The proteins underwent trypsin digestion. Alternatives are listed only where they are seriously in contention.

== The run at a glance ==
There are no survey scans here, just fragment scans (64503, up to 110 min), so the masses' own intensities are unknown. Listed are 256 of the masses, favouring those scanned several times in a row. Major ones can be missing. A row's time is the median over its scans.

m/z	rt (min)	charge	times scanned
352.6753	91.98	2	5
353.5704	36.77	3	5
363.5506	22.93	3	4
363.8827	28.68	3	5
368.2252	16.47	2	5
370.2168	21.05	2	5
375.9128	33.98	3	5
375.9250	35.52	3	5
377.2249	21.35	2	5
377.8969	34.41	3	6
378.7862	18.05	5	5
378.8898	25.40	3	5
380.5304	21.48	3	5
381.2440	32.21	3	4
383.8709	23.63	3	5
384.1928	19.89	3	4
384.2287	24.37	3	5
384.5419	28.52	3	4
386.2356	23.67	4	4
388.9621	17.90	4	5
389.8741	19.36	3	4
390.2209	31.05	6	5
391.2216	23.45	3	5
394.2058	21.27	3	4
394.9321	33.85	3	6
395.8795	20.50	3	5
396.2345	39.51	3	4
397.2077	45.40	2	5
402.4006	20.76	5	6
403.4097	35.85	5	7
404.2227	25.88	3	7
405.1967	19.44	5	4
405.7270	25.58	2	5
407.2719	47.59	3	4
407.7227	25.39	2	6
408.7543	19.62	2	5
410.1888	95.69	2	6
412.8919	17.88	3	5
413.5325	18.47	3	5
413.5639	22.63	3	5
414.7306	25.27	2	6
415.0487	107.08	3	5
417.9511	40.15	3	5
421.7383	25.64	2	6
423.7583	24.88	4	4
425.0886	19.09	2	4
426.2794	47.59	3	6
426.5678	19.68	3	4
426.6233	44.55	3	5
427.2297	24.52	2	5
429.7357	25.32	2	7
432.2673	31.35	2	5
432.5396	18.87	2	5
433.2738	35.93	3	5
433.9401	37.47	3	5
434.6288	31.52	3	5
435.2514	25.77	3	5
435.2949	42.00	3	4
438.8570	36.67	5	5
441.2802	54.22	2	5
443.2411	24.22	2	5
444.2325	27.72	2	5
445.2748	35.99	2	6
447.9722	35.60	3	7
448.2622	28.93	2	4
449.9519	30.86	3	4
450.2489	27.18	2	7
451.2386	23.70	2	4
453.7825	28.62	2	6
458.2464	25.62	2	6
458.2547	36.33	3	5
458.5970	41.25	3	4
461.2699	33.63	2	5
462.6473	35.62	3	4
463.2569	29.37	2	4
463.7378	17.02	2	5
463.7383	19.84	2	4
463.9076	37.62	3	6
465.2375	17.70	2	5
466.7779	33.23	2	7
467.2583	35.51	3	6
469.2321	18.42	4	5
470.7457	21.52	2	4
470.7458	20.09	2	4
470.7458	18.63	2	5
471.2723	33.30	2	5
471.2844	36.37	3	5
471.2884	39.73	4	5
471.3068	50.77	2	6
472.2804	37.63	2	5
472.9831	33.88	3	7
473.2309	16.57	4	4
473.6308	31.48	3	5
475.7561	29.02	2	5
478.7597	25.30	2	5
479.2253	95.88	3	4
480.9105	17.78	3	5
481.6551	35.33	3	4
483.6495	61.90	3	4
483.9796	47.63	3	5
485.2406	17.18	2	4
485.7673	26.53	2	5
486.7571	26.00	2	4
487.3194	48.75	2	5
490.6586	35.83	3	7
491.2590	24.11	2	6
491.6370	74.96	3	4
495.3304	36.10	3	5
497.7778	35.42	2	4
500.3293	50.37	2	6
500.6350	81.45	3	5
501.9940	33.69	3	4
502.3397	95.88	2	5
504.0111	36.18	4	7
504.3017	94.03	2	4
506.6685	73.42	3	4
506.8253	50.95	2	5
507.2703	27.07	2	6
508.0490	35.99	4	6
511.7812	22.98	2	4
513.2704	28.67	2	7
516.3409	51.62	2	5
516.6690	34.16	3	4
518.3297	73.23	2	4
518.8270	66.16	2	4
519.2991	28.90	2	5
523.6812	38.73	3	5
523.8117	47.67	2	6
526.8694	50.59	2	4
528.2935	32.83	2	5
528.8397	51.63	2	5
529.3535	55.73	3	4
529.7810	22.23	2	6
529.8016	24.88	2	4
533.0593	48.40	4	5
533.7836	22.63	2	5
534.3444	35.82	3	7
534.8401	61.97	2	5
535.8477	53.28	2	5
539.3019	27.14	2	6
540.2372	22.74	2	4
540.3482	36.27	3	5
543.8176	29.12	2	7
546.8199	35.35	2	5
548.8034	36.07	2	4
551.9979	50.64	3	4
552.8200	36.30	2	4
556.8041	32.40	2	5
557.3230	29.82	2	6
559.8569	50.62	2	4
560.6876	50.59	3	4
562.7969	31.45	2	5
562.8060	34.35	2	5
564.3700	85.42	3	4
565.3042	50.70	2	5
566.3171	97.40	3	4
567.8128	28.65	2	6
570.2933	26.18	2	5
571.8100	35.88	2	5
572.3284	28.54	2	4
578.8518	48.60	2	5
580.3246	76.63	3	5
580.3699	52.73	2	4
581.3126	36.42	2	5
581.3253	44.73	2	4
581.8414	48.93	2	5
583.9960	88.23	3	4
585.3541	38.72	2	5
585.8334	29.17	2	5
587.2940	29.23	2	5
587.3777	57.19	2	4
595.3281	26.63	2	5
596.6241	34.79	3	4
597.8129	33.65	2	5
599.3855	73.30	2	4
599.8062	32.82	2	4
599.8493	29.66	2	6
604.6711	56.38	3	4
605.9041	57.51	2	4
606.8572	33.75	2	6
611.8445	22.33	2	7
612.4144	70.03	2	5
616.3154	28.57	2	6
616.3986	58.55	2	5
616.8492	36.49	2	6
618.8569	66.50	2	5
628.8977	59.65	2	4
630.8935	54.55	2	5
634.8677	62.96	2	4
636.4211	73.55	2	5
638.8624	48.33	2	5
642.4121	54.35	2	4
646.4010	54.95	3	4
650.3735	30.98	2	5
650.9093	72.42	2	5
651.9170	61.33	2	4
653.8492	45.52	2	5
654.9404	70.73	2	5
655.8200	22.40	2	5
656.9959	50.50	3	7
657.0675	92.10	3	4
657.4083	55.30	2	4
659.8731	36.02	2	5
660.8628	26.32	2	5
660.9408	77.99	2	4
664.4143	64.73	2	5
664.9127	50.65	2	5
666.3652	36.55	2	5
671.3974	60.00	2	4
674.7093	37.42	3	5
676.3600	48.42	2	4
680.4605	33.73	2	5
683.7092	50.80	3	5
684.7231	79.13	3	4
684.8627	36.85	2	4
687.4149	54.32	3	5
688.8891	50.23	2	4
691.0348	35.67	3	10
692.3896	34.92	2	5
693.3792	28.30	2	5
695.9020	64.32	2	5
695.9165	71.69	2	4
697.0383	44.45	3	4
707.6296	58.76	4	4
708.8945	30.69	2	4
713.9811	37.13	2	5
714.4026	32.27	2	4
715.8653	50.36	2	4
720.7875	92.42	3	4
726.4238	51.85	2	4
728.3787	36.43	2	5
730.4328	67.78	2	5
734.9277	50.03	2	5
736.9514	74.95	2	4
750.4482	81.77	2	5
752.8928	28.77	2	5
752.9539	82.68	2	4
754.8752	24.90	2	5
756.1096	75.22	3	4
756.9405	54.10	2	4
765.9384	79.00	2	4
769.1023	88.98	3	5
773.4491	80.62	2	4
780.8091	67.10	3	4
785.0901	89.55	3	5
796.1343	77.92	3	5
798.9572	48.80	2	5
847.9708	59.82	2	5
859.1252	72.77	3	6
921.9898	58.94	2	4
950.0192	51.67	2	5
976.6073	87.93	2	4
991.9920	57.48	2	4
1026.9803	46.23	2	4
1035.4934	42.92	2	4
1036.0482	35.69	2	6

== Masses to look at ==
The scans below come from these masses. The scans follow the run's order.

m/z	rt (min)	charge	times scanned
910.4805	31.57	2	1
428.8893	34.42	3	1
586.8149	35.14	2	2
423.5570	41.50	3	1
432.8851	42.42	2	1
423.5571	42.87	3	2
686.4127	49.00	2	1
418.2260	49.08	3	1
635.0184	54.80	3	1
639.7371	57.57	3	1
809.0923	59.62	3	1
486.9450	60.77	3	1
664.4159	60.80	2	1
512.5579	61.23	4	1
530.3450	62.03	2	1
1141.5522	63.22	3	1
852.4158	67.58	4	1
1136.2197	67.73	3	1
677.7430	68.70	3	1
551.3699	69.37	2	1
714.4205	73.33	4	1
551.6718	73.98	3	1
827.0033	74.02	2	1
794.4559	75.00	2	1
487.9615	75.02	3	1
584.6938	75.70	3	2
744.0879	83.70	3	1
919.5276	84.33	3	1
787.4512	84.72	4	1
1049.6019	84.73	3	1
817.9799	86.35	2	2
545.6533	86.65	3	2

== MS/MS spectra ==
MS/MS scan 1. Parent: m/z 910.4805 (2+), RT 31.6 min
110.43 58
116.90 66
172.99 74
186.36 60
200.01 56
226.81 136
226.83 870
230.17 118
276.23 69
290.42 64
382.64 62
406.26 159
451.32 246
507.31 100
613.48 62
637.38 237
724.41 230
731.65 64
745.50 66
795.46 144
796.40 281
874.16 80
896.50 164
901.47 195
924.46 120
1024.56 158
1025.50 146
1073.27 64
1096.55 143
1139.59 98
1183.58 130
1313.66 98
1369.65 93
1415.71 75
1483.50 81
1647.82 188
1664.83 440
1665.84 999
Assigned peaks:
| m/z | ion |
|---|---|
| 451.32 | y1 +K(tmtpro) |
| 637.38 | y3 +GE |
| 724.41 | y4 +S |
| 795.46 | y5 +A |
| 896.50 | y6 +T |
| 1024.56 | y7 +Q |
| 1139.59 | y8 +D |
| 1313.66 | y10 +SS |
| 406.26 | b1 +(tmtpro)-T |
| 507.31 | b2 +T |
| 796.40 | b5 +SSD |
| 924.46 | b6 +Q |
| 1025.50 | b7 +T |
| 1096.55 | b8 +A |
| 1183.58 | b9 +S |
| 1369.65 | b11 +GE |
| 901.47 | parent-H2O++ |
Peptide: (tmtpro)-TTSSDQTASGEK(tmtpro) - 0.99

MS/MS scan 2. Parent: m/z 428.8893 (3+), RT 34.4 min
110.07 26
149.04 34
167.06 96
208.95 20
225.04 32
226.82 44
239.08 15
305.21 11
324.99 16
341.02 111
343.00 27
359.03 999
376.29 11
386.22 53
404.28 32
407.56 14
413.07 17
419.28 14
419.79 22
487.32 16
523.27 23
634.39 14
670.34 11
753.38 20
Assigned peaks:
| m/z | ion |
|---|---|
| 404.28 | b1 +(tmtpro)-V |
| 523.27 | y4-CH4SO |
| 670.34 | y5-CH4SO |
| 487.32 | b2-CH4SO |
| 634.39 | b3-CH4SO |
| 376.29 | a1 |
| 407.56 | parent-CH4SO+++ |
| 110.07 | imm. H |
| 305.21 | tag ion |
Peptide: (tmtpro)-VM(ox)FHQM(ox)R - 0.60; alternatively something else - 0.40

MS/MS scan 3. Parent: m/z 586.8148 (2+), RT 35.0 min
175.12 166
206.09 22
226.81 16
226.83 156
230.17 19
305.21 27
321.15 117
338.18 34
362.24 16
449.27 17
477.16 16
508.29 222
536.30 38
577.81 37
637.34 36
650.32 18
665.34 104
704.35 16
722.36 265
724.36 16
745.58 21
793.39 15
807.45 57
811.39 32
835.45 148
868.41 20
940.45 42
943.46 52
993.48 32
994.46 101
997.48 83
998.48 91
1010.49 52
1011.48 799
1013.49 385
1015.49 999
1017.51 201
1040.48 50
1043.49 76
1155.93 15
Assigned peaks:
| m/z | ion |
|---|---|
| 175.12 | y1 +R |
| 338.18 | y2 +Y |
| 508.29 | y4 +GI |
| 724.36 | y6 +SE |
| 811.39 | y7 +S |
| 362.24 | b1 +(tmtpro)-G |
| 449.27 | b2 +S |
| 536.30 | b3 +S |
| 665.34 | b4 +E |
| 722.36 | b5 +G |
| 835.45 | b6 +I |
| 321.15 | y2-NH3 |
| 793.39 | y7-H2O |
| 704.35 | b5-H2O |
| 807.45 | a6 |
| 577.81 | parent-H2O++ |
| 305.21 | tag ion |
Peptide: (tmtpro)-GSSEGIYR - 0.99

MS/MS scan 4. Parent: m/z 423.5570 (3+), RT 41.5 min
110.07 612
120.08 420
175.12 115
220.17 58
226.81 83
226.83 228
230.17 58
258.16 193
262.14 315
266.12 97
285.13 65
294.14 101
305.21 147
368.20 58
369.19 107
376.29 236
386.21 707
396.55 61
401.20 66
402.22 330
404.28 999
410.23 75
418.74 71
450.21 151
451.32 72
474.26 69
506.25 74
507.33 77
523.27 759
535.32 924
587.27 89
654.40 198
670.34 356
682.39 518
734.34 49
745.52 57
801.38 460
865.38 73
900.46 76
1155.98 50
Assigned peaks:
| m/z | ion |
|---|---|
| 175.12 | y1 +R |
| 450.21 | y3 +QM(ox) |
| 587.27 | y4 +H |
| 294.14 | y4++ |
| 734.34 | y5 +F |
| 865.38 | y6 +M |
| 404.28 | b1 +(tmtpro)-V |
| 535.32 | b2 +M |
| 682.39 | b3 +F |
| 410.23 | b4++ +H |
| 474.26 | b5++ +Q |
| 258.16 | y2-CH4SO |
| 386.21 | y3-CH4SO |
| 523.27 | y4-CH4SO |
| 262.14 | y4-CH4SO++ |
| 670.34 | y5-CH4SO |
| 801.38 | y6-CH4SO |
| 376.29 | a1 |
| 507.33 | a2 |
| 654.40 | a3 |
| 402.22 | parent-CH4SO+++ |
| 266.12 | internal HQ |
| 285.13 | internal FH |
| 110.07 | imm. H |
| 120.08 | imm. F |
| 305.21 | tag ion |
Peptide: (tmtpro)-VMFHQM(ox)R - 0.99

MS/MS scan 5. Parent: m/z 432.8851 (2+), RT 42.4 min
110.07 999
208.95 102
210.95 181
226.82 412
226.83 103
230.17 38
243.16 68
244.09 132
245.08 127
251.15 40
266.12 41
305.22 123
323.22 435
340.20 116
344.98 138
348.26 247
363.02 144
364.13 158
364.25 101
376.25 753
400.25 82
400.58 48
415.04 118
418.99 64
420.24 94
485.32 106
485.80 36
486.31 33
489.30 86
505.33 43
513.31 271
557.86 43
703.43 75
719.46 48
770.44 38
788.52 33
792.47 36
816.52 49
Assigned peaks: none made
Peptide: no peptide assigned

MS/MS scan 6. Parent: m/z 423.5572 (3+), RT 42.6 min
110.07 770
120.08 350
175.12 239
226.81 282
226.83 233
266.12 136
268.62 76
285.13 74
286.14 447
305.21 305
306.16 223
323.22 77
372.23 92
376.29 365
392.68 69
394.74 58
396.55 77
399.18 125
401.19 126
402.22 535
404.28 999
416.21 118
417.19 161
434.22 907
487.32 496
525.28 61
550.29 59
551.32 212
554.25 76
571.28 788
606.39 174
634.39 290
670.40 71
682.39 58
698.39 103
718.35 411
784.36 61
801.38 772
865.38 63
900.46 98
Same precursor as scan 4. A modification may sit on another residue here, which would move the fragments between the two sites. The peaks in common include that scan's b1, y1 and y6.
Assigned peaks:
| m/z | ion |
|---|---|
| 175.12 | y1 +R |
| 306.16 | y2 +M |
| 434.22 | y3 +Q |
| 571.28 | y4 +H |
| 286.14 | y4++ |
| 718.35 | y5 +F |
| 865.38 | y6 +M(ox) |
| 404.28 | b1 +(tmtpro)-V |
| 551.32 | b2 +M(ox) |
| 698.39 | b3 +F |
| 416.21 | y3-H2O |
| 417.19 | y3-NH3 |
| 554.25 | y4-NH3 |
| 801.38 | y6-CH4SO |
| 487.32 | b2-CH4SO |
| 634.39 | b3-CH4SO |
| 376.29 | a1 |
| 670.40 | a3 |
| 402.22 | parent-CH4SO+++ |
| 266.12 | internal HQ |
| 285.13 | internal FH |
| 110.07 | imm. H |
| 120.08 | imm. F |
| 305.21 | tag ion |
Peptide: (tmtpro)-VM(ox)FHQMR - 0.99

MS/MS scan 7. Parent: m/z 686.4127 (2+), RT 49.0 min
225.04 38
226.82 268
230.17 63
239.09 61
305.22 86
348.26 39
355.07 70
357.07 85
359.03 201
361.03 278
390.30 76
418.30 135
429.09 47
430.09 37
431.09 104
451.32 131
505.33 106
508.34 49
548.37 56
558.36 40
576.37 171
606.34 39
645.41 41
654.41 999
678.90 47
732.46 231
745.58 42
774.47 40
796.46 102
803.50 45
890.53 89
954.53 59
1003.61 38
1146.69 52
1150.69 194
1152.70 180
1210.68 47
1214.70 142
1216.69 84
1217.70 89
Assigned peaks:
| m/z | ion |
|---|---|
| 451.32 | y1 +K(tmtpro) |
| 796.46 | y4 +PTM(ox) |
| 954.53 | y6 +SA |
| 418.30 | b1 +(tmtpro)-L |
| 505.33 | b2 +S |
| 576.37 | b3 +A |
| 774.47 | b5 +PT |
| 732.46 | y4-CH4SO |
| 803.50 | y5-CH4SO |
| 890.53 | y6-CH4SO |
| 558.36 | b3-H2O |
| 390.30 | a1 |
| 548.37 | a3 |
| 654.41 | parent-CH4SO++ |
| 305.22 | tag ion |
Peptide: (tmtpro)-LSAPTM(ox)K(tmtpro) - 0.80; alternatively something else - 0.20

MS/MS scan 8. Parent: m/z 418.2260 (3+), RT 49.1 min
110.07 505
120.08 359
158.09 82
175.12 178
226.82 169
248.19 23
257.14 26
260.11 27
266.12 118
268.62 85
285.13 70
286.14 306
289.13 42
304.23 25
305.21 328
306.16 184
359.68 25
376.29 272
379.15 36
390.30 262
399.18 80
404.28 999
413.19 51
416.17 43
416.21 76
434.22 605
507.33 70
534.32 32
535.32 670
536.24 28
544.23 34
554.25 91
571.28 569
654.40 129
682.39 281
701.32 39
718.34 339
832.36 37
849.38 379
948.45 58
Relative to scan 4, this peptide measures about 15.99 Da lighter. The peaks in common include that scan's b1, b2, b3 and y1. Moved by the same mass, divided by the ion's charge: that scan's y3 to 434.22, y4 to 571.28, y4++ to 286.14, y5 to 718.34, y6 to 849.38.
Assigned peaks:
| m/z | ion |
|---|---|
| 175.12 | y1 +R |
| 306.16 | y2 +M |
| 434.22 | y3 +Q |
| 571.28 | y4 +H |
| 286.14 | y4++ |
| 718.34 | y5 +F |
| 359.68 | y5++ |
| 849.38 | y6 +M |
| 404.28 | b1 +(tmtpro)-V |
| 535.32 | b2 +M |
| 682.39 | b3 +F |
| 158.09 | y1-NH3 |
| 289.13 | y2-NH3 |
| 416.21 | y3-H2O |
| 554.25 | y4-NH3 |
| 701.32 | y5-NH3 |
| 832.36 | y6-NH3 |
| 376.29 | a1 |
| 507.33 | a2 |
| 654.40 | a3 |
| 257.14 | internal FH-CO |
| 260.11 | internal QM |
| 266.12 | internal HQ |
| 285.13 | internal FH |
| 413.19 | internal FHQ |
| 416.17 | internal MFH |
| 544.23 | internal MFHQ |
| 110.07 | imm. H |
| 120.08 | imm. F |
| 305.21 | tag ion |
Peptide: (tmtpro)-VMFHQMR - 0.99

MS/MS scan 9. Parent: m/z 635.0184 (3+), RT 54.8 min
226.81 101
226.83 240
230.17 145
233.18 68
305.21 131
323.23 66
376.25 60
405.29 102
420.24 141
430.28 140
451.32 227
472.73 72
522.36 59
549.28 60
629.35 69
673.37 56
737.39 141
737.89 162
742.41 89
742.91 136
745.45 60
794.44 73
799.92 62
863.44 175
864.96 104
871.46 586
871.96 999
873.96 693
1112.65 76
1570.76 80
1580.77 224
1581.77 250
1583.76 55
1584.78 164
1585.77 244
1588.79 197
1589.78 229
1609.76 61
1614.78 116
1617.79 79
Assigned peaks:
| m/z | ion |
|---|---|
| 430.28 | y4 |
| 742.41 | y10++ |
| 420.24 | b1 +(tmtpro)-D |
| 549.28 | b2 +E |
| 737.39 | b7++ |
| 864.96 | b10++ +IAA |
| 629.35 | parent-NH3+++ |
| 305.21 | tag ion |
| 737.89 | b7++ M+1 |
| 742.91 | y10++ M+1 |
Peptide: (tmtpro)-DESFEK(tmtpro)EIAAR - 0.90

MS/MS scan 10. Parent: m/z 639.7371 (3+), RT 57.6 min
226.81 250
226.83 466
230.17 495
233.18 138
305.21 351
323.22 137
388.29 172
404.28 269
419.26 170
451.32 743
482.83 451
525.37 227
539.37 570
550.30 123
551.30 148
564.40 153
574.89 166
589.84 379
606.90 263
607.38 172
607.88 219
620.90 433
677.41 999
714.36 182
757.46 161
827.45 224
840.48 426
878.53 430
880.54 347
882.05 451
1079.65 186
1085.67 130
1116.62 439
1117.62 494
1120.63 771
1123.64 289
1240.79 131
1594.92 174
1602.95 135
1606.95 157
Assigned peaks:
| m/z | ion |
|---|---|
| 451.32 | y1 +K(tmtpro) |
| 677.41 | y3 +PE |
| 840.48 | y4 +Y |
| 757.46 | y7++ +K(tmtpro)QL |
| 404.28 | b1 +(tmtpro)-V |
| 482.83 | b3++ +K(tmtpro)Q |
| 539.37 | b4++ +L |
| 1240.79 | b5 +Y |
| 620.90 | b5++ |
| 305.21 | tag ion |
Peptide: (tmtpro)-VK(tmtpro)QLYPEK(tmtpro) - 0.99

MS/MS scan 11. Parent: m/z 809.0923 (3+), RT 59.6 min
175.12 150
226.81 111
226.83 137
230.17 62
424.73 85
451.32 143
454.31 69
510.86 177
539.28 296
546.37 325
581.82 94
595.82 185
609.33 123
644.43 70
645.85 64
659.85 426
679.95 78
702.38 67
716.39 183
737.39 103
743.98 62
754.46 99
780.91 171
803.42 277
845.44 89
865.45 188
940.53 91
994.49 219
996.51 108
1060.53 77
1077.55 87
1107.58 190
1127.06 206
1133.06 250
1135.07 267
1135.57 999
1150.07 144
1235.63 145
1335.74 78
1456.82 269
Assigned peaks:
| m/z | ion |
|---|---|
| 175.12 | y1 +R |
| 609.33 | y5 |
| 737.39 | y6 +Q |
| 865.45 | y7 +Q |
| 994.49 | y8 +E |
| 1107.58 | y9 +L |
| 1235.63 | y10 +Q |
| 996.51 | y16++ |
| 424.73 | b4++ |
| 1077.55 | b6 +TQ |
| 539.28 | b6++ |
| 595.82 | b7++ +I |
| 659.85 | b8++ +Q |
| 716.39 | b9++ +L |
| 780.91 | b10++ +E |
| 1060.53 | b6-NH3 |
| 803.42 | parent-NH3+++ |
Peptide: (tmtpro)-EREETQIQLEQQSSFLR - 0.99

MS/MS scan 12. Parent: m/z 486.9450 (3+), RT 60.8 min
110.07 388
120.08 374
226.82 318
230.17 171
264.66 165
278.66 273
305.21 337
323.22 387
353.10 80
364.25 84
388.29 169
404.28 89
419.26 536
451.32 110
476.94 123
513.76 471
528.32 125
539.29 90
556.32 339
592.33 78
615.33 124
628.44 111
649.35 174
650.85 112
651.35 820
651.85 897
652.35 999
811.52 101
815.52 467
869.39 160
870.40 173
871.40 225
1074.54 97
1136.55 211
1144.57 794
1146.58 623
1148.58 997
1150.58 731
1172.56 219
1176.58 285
Assigned peaks: none made
Peptide: unidentified

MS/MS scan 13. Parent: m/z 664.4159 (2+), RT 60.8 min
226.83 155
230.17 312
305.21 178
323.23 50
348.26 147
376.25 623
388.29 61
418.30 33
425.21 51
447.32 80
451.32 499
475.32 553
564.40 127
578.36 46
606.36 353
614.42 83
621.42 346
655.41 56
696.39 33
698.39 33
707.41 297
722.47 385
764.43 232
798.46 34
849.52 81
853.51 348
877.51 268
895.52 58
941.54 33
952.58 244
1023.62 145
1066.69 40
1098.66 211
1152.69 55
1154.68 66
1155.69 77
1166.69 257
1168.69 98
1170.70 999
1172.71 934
Assigned peaks:
| m/z | ion |
|---|---|
| 451.32 | y1 +K(tmtpro) |
| 564.40 | y2 +L |
| 621.42 | y3 +G |
| 722.47 | y4 +T |
| 853.51 | y5 +M |
| 952.58 | y6 +V |
| 376.25 | b1 +(tmtpro)-A |
| 475.32 | b2 +V |
| 606.36 | b3 +M |
| 707.41 | b4 +T |
| 764.43 | b5 +G |
| 877.51 | b6 +L |
| 348.26 | a1 |
| 447.32 | a2 |
| 578.36 | a3 |
| 849.52 | a6 |
| 655.41 | parent-H2O++ |
| 305.21 | tag ion |
Peptide: (tmtpro)-AVMTGLK(tmtpro) - 0.99

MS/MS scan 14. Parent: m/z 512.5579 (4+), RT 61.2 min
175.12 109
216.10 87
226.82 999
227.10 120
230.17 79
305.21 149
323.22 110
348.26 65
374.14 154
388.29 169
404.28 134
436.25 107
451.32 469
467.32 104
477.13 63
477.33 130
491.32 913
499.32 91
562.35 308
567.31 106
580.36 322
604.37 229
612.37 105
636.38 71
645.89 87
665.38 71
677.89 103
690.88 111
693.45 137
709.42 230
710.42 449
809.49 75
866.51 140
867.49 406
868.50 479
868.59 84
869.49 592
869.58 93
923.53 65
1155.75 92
Assigned peaks:
| m/z | ion |
|---|---|
| 451.32 | y1 +K(tmtpro) |
| 580.36 | y2 +E |
| 693.45 | y3 +I |
| 436.25 | b1 +(tmtpro)-M |
| 491.32 | b3++ +LK(tmtpro) |
| 604.37 | b5++ +PE |
| 677.89 | b6++ +M(ox) |
| 562.35 | y2-H2O |
| 374.14 | internal PEM(ox) |
| 305.21 | tag ion |
Peptide: (tmtpro)-MLK(tmtpro)PEM(ox)IEK(tmtpro) - 0.98

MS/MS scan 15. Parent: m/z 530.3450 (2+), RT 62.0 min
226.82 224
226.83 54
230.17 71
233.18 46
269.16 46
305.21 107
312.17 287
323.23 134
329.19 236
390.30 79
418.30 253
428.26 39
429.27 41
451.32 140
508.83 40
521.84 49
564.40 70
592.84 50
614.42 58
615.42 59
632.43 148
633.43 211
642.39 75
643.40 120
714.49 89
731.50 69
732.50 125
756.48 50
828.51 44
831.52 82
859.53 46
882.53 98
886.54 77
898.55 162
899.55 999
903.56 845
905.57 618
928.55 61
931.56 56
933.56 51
Assigned peaks:
| m/z | ion |
|---|---|
| 329.19 | y3 +PGR |
| 428.26 | y4 +V |
| 642.39 | y6 +LT |
| 418.30 | b1 +(tmtpro)-L |
| 632.43 | b3 +LT |
| 731.50 | b4 +V |
| 312.17 | y3-NH3 |
| 614.42 | b3-H2O |
| 390.30 | a1 |
| 305.21 | tag ion |
Peptide: (tmtpro)-LLTVPGR - 0.85; alternatively something else - 0.15

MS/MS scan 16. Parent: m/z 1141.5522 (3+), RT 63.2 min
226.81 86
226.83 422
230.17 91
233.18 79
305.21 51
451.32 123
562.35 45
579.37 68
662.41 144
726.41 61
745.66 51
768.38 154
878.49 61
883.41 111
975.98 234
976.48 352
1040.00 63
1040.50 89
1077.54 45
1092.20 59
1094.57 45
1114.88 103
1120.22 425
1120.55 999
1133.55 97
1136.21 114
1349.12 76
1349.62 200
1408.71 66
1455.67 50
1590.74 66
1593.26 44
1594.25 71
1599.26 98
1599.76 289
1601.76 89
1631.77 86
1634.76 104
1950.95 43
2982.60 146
Assigned peaks:
| m/z | ion |
|---|---|
| 451.32 | y1 +K(tmtpro) |
| 579.37 | y2 +Q |
| 726.41 | y3 +M(ox) |
| 768.38 | b4 |
| 883.41 | b5 +D |
| 1950.95 | b14 |
| 975.98 | b14++ |
| 1040.00 | b15++ +Q |
| 1349.12 | b20++ |
| 562.35 | y2-NH3 |
| 662.41 | y3-CH4SO |
| 878.49 | y5-CH4SO |
| 1094.57 | y7-CH4SO |
| 1408.71 | y9-CH4SO |
| 1455.67 | y9-NH3 |
| 1120.22 | parent-CH4SO+++ |
| 305.21 | tag ion |
| 976.48 | b14++ M+1 |
| 1040.50 | b15++ M+1 |
| 1120.55 | parent-CH4SO+++ M+1 |
| 1349.62 | b20++ M+1 |
Peptide: (tmtpro)-GQYDDVNRENLLNDQWSETDM(ox)QK(tmtpro) - 0.90

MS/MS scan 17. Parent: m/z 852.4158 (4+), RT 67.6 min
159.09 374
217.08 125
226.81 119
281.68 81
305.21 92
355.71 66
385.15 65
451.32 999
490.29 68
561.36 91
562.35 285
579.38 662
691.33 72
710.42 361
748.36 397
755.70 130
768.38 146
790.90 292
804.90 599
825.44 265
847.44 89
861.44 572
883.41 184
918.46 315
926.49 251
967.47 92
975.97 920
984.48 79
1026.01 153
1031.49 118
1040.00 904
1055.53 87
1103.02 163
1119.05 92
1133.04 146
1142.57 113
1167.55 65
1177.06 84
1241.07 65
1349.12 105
Relative to scan 16, this peptide measures about 16.00 Da lighter. The peaks in common include that scan's b4, b5, b14++, b15++, b20++, y1 and y2. Shifted by that mass: scan 16's y3 to 710.42.
Assigned peaks:
| m/z | ion |
|---|---|
| 451.32 | y1 +K(tmtpro) |
| 579.38 | y2 +Q |
| 710.42 | y3 +M |
| 355.71 | y3++ |
| 825.44 | y4 +D |
| 926.49 | y5 +T |
| 1055.53 | y6 +E |
| 1142.57 | y7 +S |
| 490.29 | b2 +(tmtpro)-GQ |
| 768.38 | b4 +YD |
| 883.41 | b5 +D |
| 691.33 | b9++ |
| 748.36 | b10++ +N |
| 804.90 | b11++ +L |
| 861.44 | b12++ +L |
| 918.46 | b13++ +N |
| 975.97 | b14++ +D |
| 1040.00 | b15++ +Q |
| 1133.04 | b16++ +W |
| 1241.07 | b18++ +SE |
| 1349.12 | b20++ +TD |
| 561.36 | y2-H2O |
| 562.35 | y2-NH3 |
| 281.68 | y2-NH3++ |
| 967.47 | b14-NH3++ |
| 1031.49 | b15-NH3++ |
| 1167.55 | b17-H2O++ |
| 217.08 | internal SE |
| 159.09 | imm. W |
| 305.21 | tag ion |
Peptide: (tmtpro)-GQYDDVNRENLLNDQWSETDMQK(tmtpro) - 0.99

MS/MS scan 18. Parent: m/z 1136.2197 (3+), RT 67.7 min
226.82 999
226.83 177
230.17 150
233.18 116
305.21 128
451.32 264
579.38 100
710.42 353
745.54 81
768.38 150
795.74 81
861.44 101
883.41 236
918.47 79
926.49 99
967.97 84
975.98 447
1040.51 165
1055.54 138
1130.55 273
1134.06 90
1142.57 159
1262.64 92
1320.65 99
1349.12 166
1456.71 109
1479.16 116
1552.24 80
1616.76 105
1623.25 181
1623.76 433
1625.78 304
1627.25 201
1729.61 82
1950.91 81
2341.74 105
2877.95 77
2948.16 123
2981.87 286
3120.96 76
Same neutral mass as scan 17, in a different charge state and at about the same time. Shared peaks include scan 17's b14++, b20++, y1, y2, y3, y5, y6 and y7.
Assigned peaks:
| m/z | ion |
|---|---|
| 451.32 | y1 +K(tmtpro) |
| 579.38 | y2 +Q |
| 710.42 | y3 +M |
| 926.49 | y5 +TD |
| 1055.54 | y6 +E |
| 1142.57 | y7 +S |
| 1456.71 | y9 +QW |
| 1262.64 | y18++ |
| 768.38 | b4 |
| 883.41 | b5 +D |
| 861.44 | b12++ |
| 918.47 | b13++ +N |
| 975.98 | b14++ +D |
| 1349.12 | b20++ |
| 1130.55 | parent-NH3+++ |
| 305.21 | tag ion |
Peptide: (tmtpro)-GQYDDVNRENLLNDQWSETDMQK(tmtpro) - 0.99

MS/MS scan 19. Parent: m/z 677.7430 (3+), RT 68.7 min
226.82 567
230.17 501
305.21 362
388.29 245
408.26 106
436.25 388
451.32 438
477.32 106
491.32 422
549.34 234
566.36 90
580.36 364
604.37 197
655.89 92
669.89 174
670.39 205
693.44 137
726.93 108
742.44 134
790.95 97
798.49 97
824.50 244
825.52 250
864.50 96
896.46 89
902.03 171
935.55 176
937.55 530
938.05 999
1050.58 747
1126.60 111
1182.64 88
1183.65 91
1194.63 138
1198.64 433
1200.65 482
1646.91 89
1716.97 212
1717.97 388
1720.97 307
Relative to scan 14, this peptide measures about 16.00 Da lighter. The peaks in common include that scan's b1, b3++, b5++, y1, y2 and y3. Shifted by that mass, divided by the ion's charge: that scan's b6++ to 669.89.
Assigned peaks:
| m/z | ion |
|---|---|
| 451.32 | y1 +K(tmtpro) |
| 580.36 | y2 +E |
| 693.44 | y3 +I |
| 1050.58 | y6 +PEM |
| 798.49 | y8++ +LK(tmtpro) |
| 436.25 | b1 +(tmtpro)-M |
| 549.34 | b2 +L |
| 491.32 | b3++ +K(tmtpro) |
| 604.37 | b5++ +PE |
| 669.89 | b6++ +M |
| 790.95 | b8++ +IE |
| 408.26 | a1 |
| 305.21 | tag ion |
| 670.39 | b6++ M+1 |
Peptide: (tmtpro)-MLK(tmtpro)PEMIEK(tmtpro) - 0.99

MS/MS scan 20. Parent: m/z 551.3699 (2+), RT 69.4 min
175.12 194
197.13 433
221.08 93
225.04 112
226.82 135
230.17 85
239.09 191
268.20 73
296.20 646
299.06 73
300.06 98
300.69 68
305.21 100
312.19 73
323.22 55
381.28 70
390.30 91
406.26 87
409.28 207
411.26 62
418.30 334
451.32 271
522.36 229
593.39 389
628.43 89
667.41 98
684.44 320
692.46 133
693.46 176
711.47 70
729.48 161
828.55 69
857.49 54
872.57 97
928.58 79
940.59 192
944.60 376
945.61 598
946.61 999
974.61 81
Assigned peaks:
| m/z | ion |
|---|---|
| 175.12 | y1 +R |
| 684.44 | y6 |
| 418.30 | b1 +(tmtpro)-L |
| 628.43 | b3 +PI |
| 729.48 | b4 +T |
| 828.55 | b5 +V |
| 667.41 | y6-NH3 |
| 711.47 | b4-H2O |
| 390.30 | a1 |
| 305.21 | tag ion |
Peptide: (tmtpro)-LPITVVR - 0.98

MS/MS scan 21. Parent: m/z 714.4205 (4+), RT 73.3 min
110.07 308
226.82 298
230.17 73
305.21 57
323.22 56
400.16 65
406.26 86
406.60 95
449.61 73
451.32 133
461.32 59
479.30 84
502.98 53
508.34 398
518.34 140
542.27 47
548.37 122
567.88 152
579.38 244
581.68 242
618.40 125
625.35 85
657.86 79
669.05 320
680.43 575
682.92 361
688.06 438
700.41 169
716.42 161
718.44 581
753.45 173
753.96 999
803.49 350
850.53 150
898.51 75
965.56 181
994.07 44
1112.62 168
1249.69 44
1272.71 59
Assigned peaks:
| m/z | ion |
|---|---|
| 451.32 | y1 +K(tmtpro) |
| 508.34 | y2 +G |
| 579.38 | y3 +A |
| 680.43 | y4 +T |
| 850.53 | y6 +GI |
| 965.56 | y7 +D |
| 1112.62 | y8 +F |
| 1249.69 | y9 +H |
| 625.35 | y9++ |
| 461.32 | b3++ +(tmtpro)-K(tmtpro)AL |
| 518.34 | b4++ +N |
| 567.88 | b5++ +V |
| 618.40 | b6++ +T |
| 682.92 | b7++ +E |
| 718.44 | b8++ +A |
| 753.96 | b9++ +A |
| 803.49 | b10++ +V |
| 581.68 | b11+++ +H |
| 669.05 | b13+++ +FD |
| 688.06 | b14+++ +G |
| 994.07 | b13-H2O++ |
| 400.16 | internal HFD |
| 110.07 | imm. H |
| 305.21 | tag ion |
Peptide: (tmtpro)-K(tmtpro)ALNVTEAAVHFDGITAGK(tmtpro) - 0.99

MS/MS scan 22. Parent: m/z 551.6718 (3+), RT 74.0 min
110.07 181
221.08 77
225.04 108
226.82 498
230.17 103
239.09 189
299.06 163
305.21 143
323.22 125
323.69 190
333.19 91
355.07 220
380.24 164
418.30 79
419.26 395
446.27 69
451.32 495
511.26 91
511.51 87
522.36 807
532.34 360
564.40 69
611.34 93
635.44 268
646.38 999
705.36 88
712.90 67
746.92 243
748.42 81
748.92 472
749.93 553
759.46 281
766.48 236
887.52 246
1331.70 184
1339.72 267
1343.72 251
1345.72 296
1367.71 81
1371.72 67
Assigned peaks:
| m/z | ion |
|---|---|
| 451.32 | y1 +K(tmtpro) |
| 522.36 | y2 +A |
| 635.44 | y3 +I |
| 766.48 | y4 +M |
| 419.26 | b1 +(tmtpro)-N |
| 532.34 | b2 +I |
| 646.38 | b3 +N |
| 759.46 | b4 +L |
| 887.52 | b5 +Q |
| 305.21 | tag ion |
Peptide: (tmtpro)-NINLQMIAK(tmtpro) - 0.99

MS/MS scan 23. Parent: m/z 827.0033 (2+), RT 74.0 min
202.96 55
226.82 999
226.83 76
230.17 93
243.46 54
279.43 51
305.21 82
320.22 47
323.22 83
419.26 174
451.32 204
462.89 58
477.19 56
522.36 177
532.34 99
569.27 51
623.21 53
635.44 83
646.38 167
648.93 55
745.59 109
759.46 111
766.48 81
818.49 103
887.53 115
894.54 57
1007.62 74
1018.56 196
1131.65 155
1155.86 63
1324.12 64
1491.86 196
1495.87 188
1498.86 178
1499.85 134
Same neutral mass as scan 22, in a different charge state and at about the same time. Shared peaks include that scan's b2, b3, b4, b5, y1, y2, y3 and y4.
Assigned peaks:
| m/z | ion |
|---|---|
| 451.32 | y1 +K(tmtpro) |
| 522.36 | y2 +A |
| 635.44 | y3 +I |
| 766.48 | y4 +M |
| 894.54 | y5 +Q |
| 1007.62 | y6 +L |
| 419.26 | b1 +(tmtpro)-N |
| 532.34 | b2 +I |
| 646.38 | b3 +N |
| 759.46 | b4 +L |
| 887.53 | b5 +Q |
| 1018.56 | b6 +M |
| 1131.65 | b7 +I |
| 818.49 | parent-NH3++ |
| 305.21 | tag ion |
Peptide: (tmtpro)-NINLQMIAK(tmtpro) - 0.99

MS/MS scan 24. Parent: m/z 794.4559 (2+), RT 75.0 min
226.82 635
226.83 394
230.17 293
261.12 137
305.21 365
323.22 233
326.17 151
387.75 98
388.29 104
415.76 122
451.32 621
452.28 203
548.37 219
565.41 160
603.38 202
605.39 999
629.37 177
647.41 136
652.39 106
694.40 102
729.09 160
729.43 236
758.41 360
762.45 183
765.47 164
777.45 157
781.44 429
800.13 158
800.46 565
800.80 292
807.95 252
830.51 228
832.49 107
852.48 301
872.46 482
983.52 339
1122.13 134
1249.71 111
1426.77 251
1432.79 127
Assigned peaks:
| m/z | ion |
|---|---|
| 451.32 | y1 +K(tmtpro) |
| 605.39 | y3 +PG |
| 452.28 | b1 +(tmtpro)-F |
| 781.44 | b4 +TLD |
| 852.48 | b5 +A |
| 983.52 | b6 +M |
| 305.21 | tag ion |
Peptide: (tmtpro)-FTLDAMPGK(tmtpro) - 0.95

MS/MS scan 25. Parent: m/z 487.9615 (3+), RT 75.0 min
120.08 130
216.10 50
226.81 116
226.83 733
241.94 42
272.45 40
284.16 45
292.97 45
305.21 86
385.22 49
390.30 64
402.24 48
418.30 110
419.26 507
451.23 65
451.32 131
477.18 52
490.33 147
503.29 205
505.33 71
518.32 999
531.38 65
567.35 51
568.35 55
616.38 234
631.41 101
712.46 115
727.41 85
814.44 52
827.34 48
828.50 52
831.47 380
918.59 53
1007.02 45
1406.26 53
Assigned peaks:
| m/z | ion |
|---|---|
| 402.24 | y3 +NIR |
| 503.29 | y4 +T |
| 616.38 | y5 +L |
| 831.47 | y7 +SQ |
| 419.26 | b1 +(tmtpro)-N |
| 518.32 | b2 +V |
| 631.41 | b3 +I |
| 385.22 | y3-NH3 |
| 727.41 | y6-NH3 |
| 814.44 | y7-NH3 |
| 490.33 | a2 |
| 216.10 | internal SQ |
| 305.21 | tag ion |
Peptide: (tmtpro)-NVISQLTNIR - 0.95

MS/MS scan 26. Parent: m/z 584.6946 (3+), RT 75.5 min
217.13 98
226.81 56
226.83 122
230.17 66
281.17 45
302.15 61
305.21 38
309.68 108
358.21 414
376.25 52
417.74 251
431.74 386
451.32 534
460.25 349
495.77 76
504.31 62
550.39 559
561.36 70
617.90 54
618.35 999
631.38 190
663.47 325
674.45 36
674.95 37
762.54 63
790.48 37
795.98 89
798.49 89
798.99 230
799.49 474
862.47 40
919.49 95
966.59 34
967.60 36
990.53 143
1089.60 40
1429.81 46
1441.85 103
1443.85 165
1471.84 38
Assigned peaks:
| m/z | ion |
|---|---|
| 451.32 | y1 +K(tmtpro) |
| 550.39 | y2 +V |
| 663.47 | y3 +I |
| 762.54 | y4 +V |
| 376.25 | b1 +(tmtpro)-A |
| 504.31 | b3 +GA |
| 618.35 | b5 +GG |
| 862.47 | b7 +PF |
| 919.49 | b8 +G |
| 990.53 | b9 +A |
| 1089.60 | b10 +V |
| 302.15 | internal GPF |
| 305.21 | tag ion |
Peptide: (tmtpro)-AGAGGPFGAVIVK(tmtpro) - 0.99

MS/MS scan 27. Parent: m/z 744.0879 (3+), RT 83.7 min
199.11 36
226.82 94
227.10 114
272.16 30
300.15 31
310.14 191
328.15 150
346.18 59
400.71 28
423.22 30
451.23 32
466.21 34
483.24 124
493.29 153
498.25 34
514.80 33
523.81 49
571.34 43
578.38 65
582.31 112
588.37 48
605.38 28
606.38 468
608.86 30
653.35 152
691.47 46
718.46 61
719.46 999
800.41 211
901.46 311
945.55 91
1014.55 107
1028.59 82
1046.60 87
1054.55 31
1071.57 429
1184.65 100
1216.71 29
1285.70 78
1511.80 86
Assigned peaks:
| m/z | ion |
|---|---|
| 346.18 | y3 +NGR |
| 483.24 | y4 +H |
| 582.31 | y5 +V |
| 653.35 | y6 +A |
| 800.41 | y7 +F |
| 400.71 | y7++ |
| 901.46 | y8 +T |
| 451.23 | y8++ |
| 1014.55 | y9 +L |
| 1071.57 | y10 +G |
| 1184.65 | y11 +I |
| 1285.70 | y12 +T |
| 1511.80 | y14 +PE |
| 493.29 | b2 +(tmtpro)-ST |
| 606.38 | b3 +I |
| 719.46 | b4 +L |
| 945.55 | b6 +PE |
| 1046.60 | b7 +T |
| 1216.71 | b9 +IG |
| 466.21 | y4-NH3 |
| 1054.55 | y10-NH3 |
| 588.37 | b3-H2O |
| 1028.59 | b7-H2O |
| 578.38 | a3 |
| 691.47 | a4 |
| 199.11 | internal PE-CO |
| 227.10 | internal PE |
| 272.16 | internal TIG |
| 310.14 | internal PET-H2O |
| 328.15 | internal PET |
| 498.25 | internal PETIG |
Peptide: (tmtpro)-STILPETIGLTFAVHNGR - 0.99

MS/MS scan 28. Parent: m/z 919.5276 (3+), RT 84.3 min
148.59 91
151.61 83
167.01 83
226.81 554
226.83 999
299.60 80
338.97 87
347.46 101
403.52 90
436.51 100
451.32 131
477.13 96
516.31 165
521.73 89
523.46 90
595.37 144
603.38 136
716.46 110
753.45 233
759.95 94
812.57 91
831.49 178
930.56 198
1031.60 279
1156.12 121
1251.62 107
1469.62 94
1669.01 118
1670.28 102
Assigned peaks:
| m/z | ion |
|---|---|
| 451.32 | y1 +K(tmtpro) |
| 595.37 | y3 +SG |
| 753.45 | y5 +GT |
| 603.38 | b3 +(tmtpro)-GQI |
| 716.46 | b4 +I |
| 831.49 | b5 +D |
| 930.56 | b6 +V |
| 1031.60 | b7 +T |
Peptide: (tmtpro)-GQIIDVTPSLYTVQLAGTSGK(tmtpro) - 0.90

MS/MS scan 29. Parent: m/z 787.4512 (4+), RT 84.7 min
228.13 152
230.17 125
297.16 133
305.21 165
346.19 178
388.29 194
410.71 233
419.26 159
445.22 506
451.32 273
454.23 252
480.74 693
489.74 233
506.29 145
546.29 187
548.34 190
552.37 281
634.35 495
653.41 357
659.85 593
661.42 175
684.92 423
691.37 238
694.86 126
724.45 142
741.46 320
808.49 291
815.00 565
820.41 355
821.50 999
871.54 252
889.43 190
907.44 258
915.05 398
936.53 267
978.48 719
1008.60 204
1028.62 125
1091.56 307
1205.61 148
Assigned peaks:
| m/z | ion |
|---|---|
| 451.32 | y1 +K(tmtpro) |
| 552.37 | y2 +T |
| 653.41 | y3 +T |
| 724.45 | y4 +A |
| 821.50 | y5 +P |
| 936.53 | y6 +D |
| 684.92 | y7++ +K(tmtpro) |
| 741.46 | y8++ +L |
| 815.00 | y9++ +F |
| 871.54 | y10++ +L |
| 915.05 | y11++ +S |
| 1028.62 | y13++ +NL |
| 419.26 | b1 +(tmtpro)-N |
| 506.29 | b2 +S |
| 634.35 | b3 +Q |
| 691.37 | b4 +G |
| 820.41 | b5 +E |
| 907.44 | b6 +S |
| 978.48 | b7 +A |
| 1091.56 | b8 +L |
| 1205.61 | b9 +N |
| 889.43 | b6-H2O |
| 228.13 | internal LN |
| 548.34 | internal K(tmtpro)D |
| 661.42 | internal LK(tmtpro)D |
| 808.49 | internal FLK(tmtpro)D |
| 305.21 | tag ion |
Peptide: (tmtpro)-NSQGESALNLSLFLK(tmtpro)DPATTK(tmtpro) - 0.99

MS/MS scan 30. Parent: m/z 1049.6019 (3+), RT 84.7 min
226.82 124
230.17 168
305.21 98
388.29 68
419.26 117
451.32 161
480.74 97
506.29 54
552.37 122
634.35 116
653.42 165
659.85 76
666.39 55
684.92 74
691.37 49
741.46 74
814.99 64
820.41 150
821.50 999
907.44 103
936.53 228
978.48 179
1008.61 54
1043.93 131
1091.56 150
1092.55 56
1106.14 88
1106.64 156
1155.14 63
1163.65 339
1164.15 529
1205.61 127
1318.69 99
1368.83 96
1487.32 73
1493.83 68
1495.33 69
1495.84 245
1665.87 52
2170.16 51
Same neutral mass as scan 29, in a different charge state and at about the same time. Shared peaks include scan 29's y1, y2, y3, y5, y6, y7++, y8++ and y9++.
Assigned peaks:
| m/z | ion |
|---|---|
| 451.32 | y1 +K(tmtpro) |
| 552.37 | y2 +T |
| 653.42 | y3 +T |
| 821.50 | y5 +PA |
| 936.53 | y6 +D |
| 1368.83 | y7 +K(tmtpro) |
| 684.92 | y7++ |
| 741.46 | y8++ +L |
| 814.99 | y9++ +F |
| 419.26 | b1 +(tmtpro)-N |
| 506.29 | b2 +S |
| 634.35 | b3 +Q |
| 691.37 | b4 +G |
| 820.41 | b5 +E |
| 907.44 | b6 +S |
| 978.48 | b7 +A |
| 1091.56 | b8 +L |
| 1205.61 | b9 +N |
| 1318.69 | b10 +L |
| 1665.87 | b13 +SLF |
| 1106.14 | b15++ +LK(tmtpro) |
| 1163.65 | b16++ +D |
| 1155.14 | b16-NH3++ |
| 1043.93 | parent-NH3+++ |
| 305.21 | tag ion |
| 1106.64 | b15++ M+1 |
| 1164.15 | b16++ M+1 |
Peptide: (tmtpro)-NSQGESALNLSLFLK(tmtpro)DPATTK(tmtpro) - 0.99

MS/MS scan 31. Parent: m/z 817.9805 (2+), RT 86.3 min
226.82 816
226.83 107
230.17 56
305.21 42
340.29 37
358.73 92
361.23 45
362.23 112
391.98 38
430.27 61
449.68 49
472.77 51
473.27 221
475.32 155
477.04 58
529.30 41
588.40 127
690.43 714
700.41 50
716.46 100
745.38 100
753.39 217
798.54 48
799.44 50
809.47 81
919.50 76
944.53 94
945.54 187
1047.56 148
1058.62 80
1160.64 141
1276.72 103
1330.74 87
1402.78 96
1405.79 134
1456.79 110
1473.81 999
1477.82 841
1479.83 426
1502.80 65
Assigned peaks:
| m/z | ion |
|---|---|
| 430.27 | y4 |
| 690.43 | y6 +LF |
| 919.50 | y8 +ND |
| 1047.56 | y9 +Q |
| 1160.64 | y10 +L |
| 362.23 | b1 +(tmtpro)-G |
| 475.32 | b2 +L |
| 588.40 | b3 +L |
| 716.46 | b4 +Q |
| 945.54 | b6 +ND |
| 1058.62 | b7 +L |
| 1276.72 | b9 +FA |
| 809.47 | parent-NH3++ |
| 305.21 | tag ion |
Peptide: (tmtpro)-GLLQNDLFAIAR - 0.99

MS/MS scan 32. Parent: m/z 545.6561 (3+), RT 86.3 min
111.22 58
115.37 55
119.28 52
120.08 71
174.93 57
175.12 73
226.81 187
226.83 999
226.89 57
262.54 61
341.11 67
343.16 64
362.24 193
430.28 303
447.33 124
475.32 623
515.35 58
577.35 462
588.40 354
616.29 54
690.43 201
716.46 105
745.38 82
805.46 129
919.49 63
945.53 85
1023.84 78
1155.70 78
The same neutral mass as scan 31, at another charge and at about the same time. Recurring here: that scan's b1, b2, b3, b4, b6, y4, y6 and y8.
Assigned peaks:
| m/z | ion |
|---|---|
| 175.12 | y1 +R |
| 430.28 | y4 +AIA |
| 577.35 | y5 +F |
| 690.43 | y6 +L |
| 805.46 | y7 +D |
| 919.49 | y8 +N |
| 362.24 | b1 +(tmtpro)-G |
| 475.32 | b2 +L |
| 588.40 | b3 +L |
| 716.46 | b4 +Q |
| 945.53 | b6 +ND |
| 447.33 | a2 |
| 343.16 | internal NDL |
| 120.08 | imm. F |
Peptide: (tmtpro)-GLLQNDLFAIAR - 0.99

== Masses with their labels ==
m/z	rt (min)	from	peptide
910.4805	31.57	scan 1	(tmtpro)-TTSSDQTASGEK(tmtpro)
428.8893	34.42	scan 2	(tmtpro)-VM(ox)FHQM(ox)R (uncertain)
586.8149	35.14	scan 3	(tmtpro)-GSSEGIYR
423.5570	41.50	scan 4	(tmtpro)-VMFHQM(ox)R
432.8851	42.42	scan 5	no label
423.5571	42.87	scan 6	(tmtpro)-VM(ox)FHQMR
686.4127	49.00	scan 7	(tmtpro)-LSAPTM(ox)K(tmtpro) (uncertain)
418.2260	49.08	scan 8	(tmtpro)-VMFHQMR
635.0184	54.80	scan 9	(tmtpro)-DESFEK(tmtpro)EIAAR
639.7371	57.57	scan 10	(tmtpro)-VK(tmtpro)QLYPEK(tmtpro)
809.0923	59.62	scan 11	(tmtpro)-EREETQIQLEQQSSFLR
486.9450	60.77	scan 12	no label
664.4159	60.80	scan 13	(tmtpro)-AVMTGLK(tmtpro)
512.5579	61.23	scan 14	(tmtpro)-MLK(tmtpro)PEM(ox)IEK(tmtpro)
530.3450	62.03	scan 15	(tmtpro)-LLTVPGR
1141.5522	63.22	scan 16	(tmtpro)-GQYDDVNRENLLNDQWSETDM(ox)QK(tmtpro)
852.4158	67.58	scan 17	(tmtpro)-GQYDDVNRENLLNDQWSETDMQK(tmtpro)
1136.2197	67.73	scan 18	(tmtpro)-GQYDDVNRENLLNDQWSETDMQK(tmtpro)
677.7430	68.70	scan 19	(tmtpro)-MLK(tmtpro)PEMIEK(tmtpro)
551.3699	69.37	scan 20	(tmtpro)-LPITVVR
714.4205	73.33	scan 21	(tmtpro)-K(tmtpro)ALNVTEAAVHFDGITAGK(tmtpro)
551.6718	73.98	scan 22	(tmtpro)-NINLQMIAK(tmtpro)
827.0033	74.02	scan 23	(tmtpro)-NINLQMIAK(tmtpro)
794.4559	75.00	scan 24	(tmtpro)-FTLDAMPGK(tmtpro)
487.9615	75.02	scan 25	(tmtpro)-NVISQLTNIR
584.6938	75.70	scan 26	(tmtpro)-AGAGGPFGAVIVK(tmtpro)
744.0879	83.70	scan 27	(tmtpro)-STILPETIGLTFAVHNGR
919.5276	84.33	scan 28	(tmtpro)-GQIIDVTPSLYTVQLAGTSGK(tmtpro)
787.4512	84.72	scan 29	(tmtpro)-NSQGESALNLSLFLK(tmtpro)DPATTK(tmtpro)
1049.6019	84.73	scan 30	(tmtpro)-NSQGESALNLSLFLK(tmtpro)DPATTK(tmtpro)
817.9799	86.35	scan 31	(tmtpro)-GLLQNDLFAIAR
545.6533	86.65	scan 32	(tmtpro)-GLLQNDLFAIAR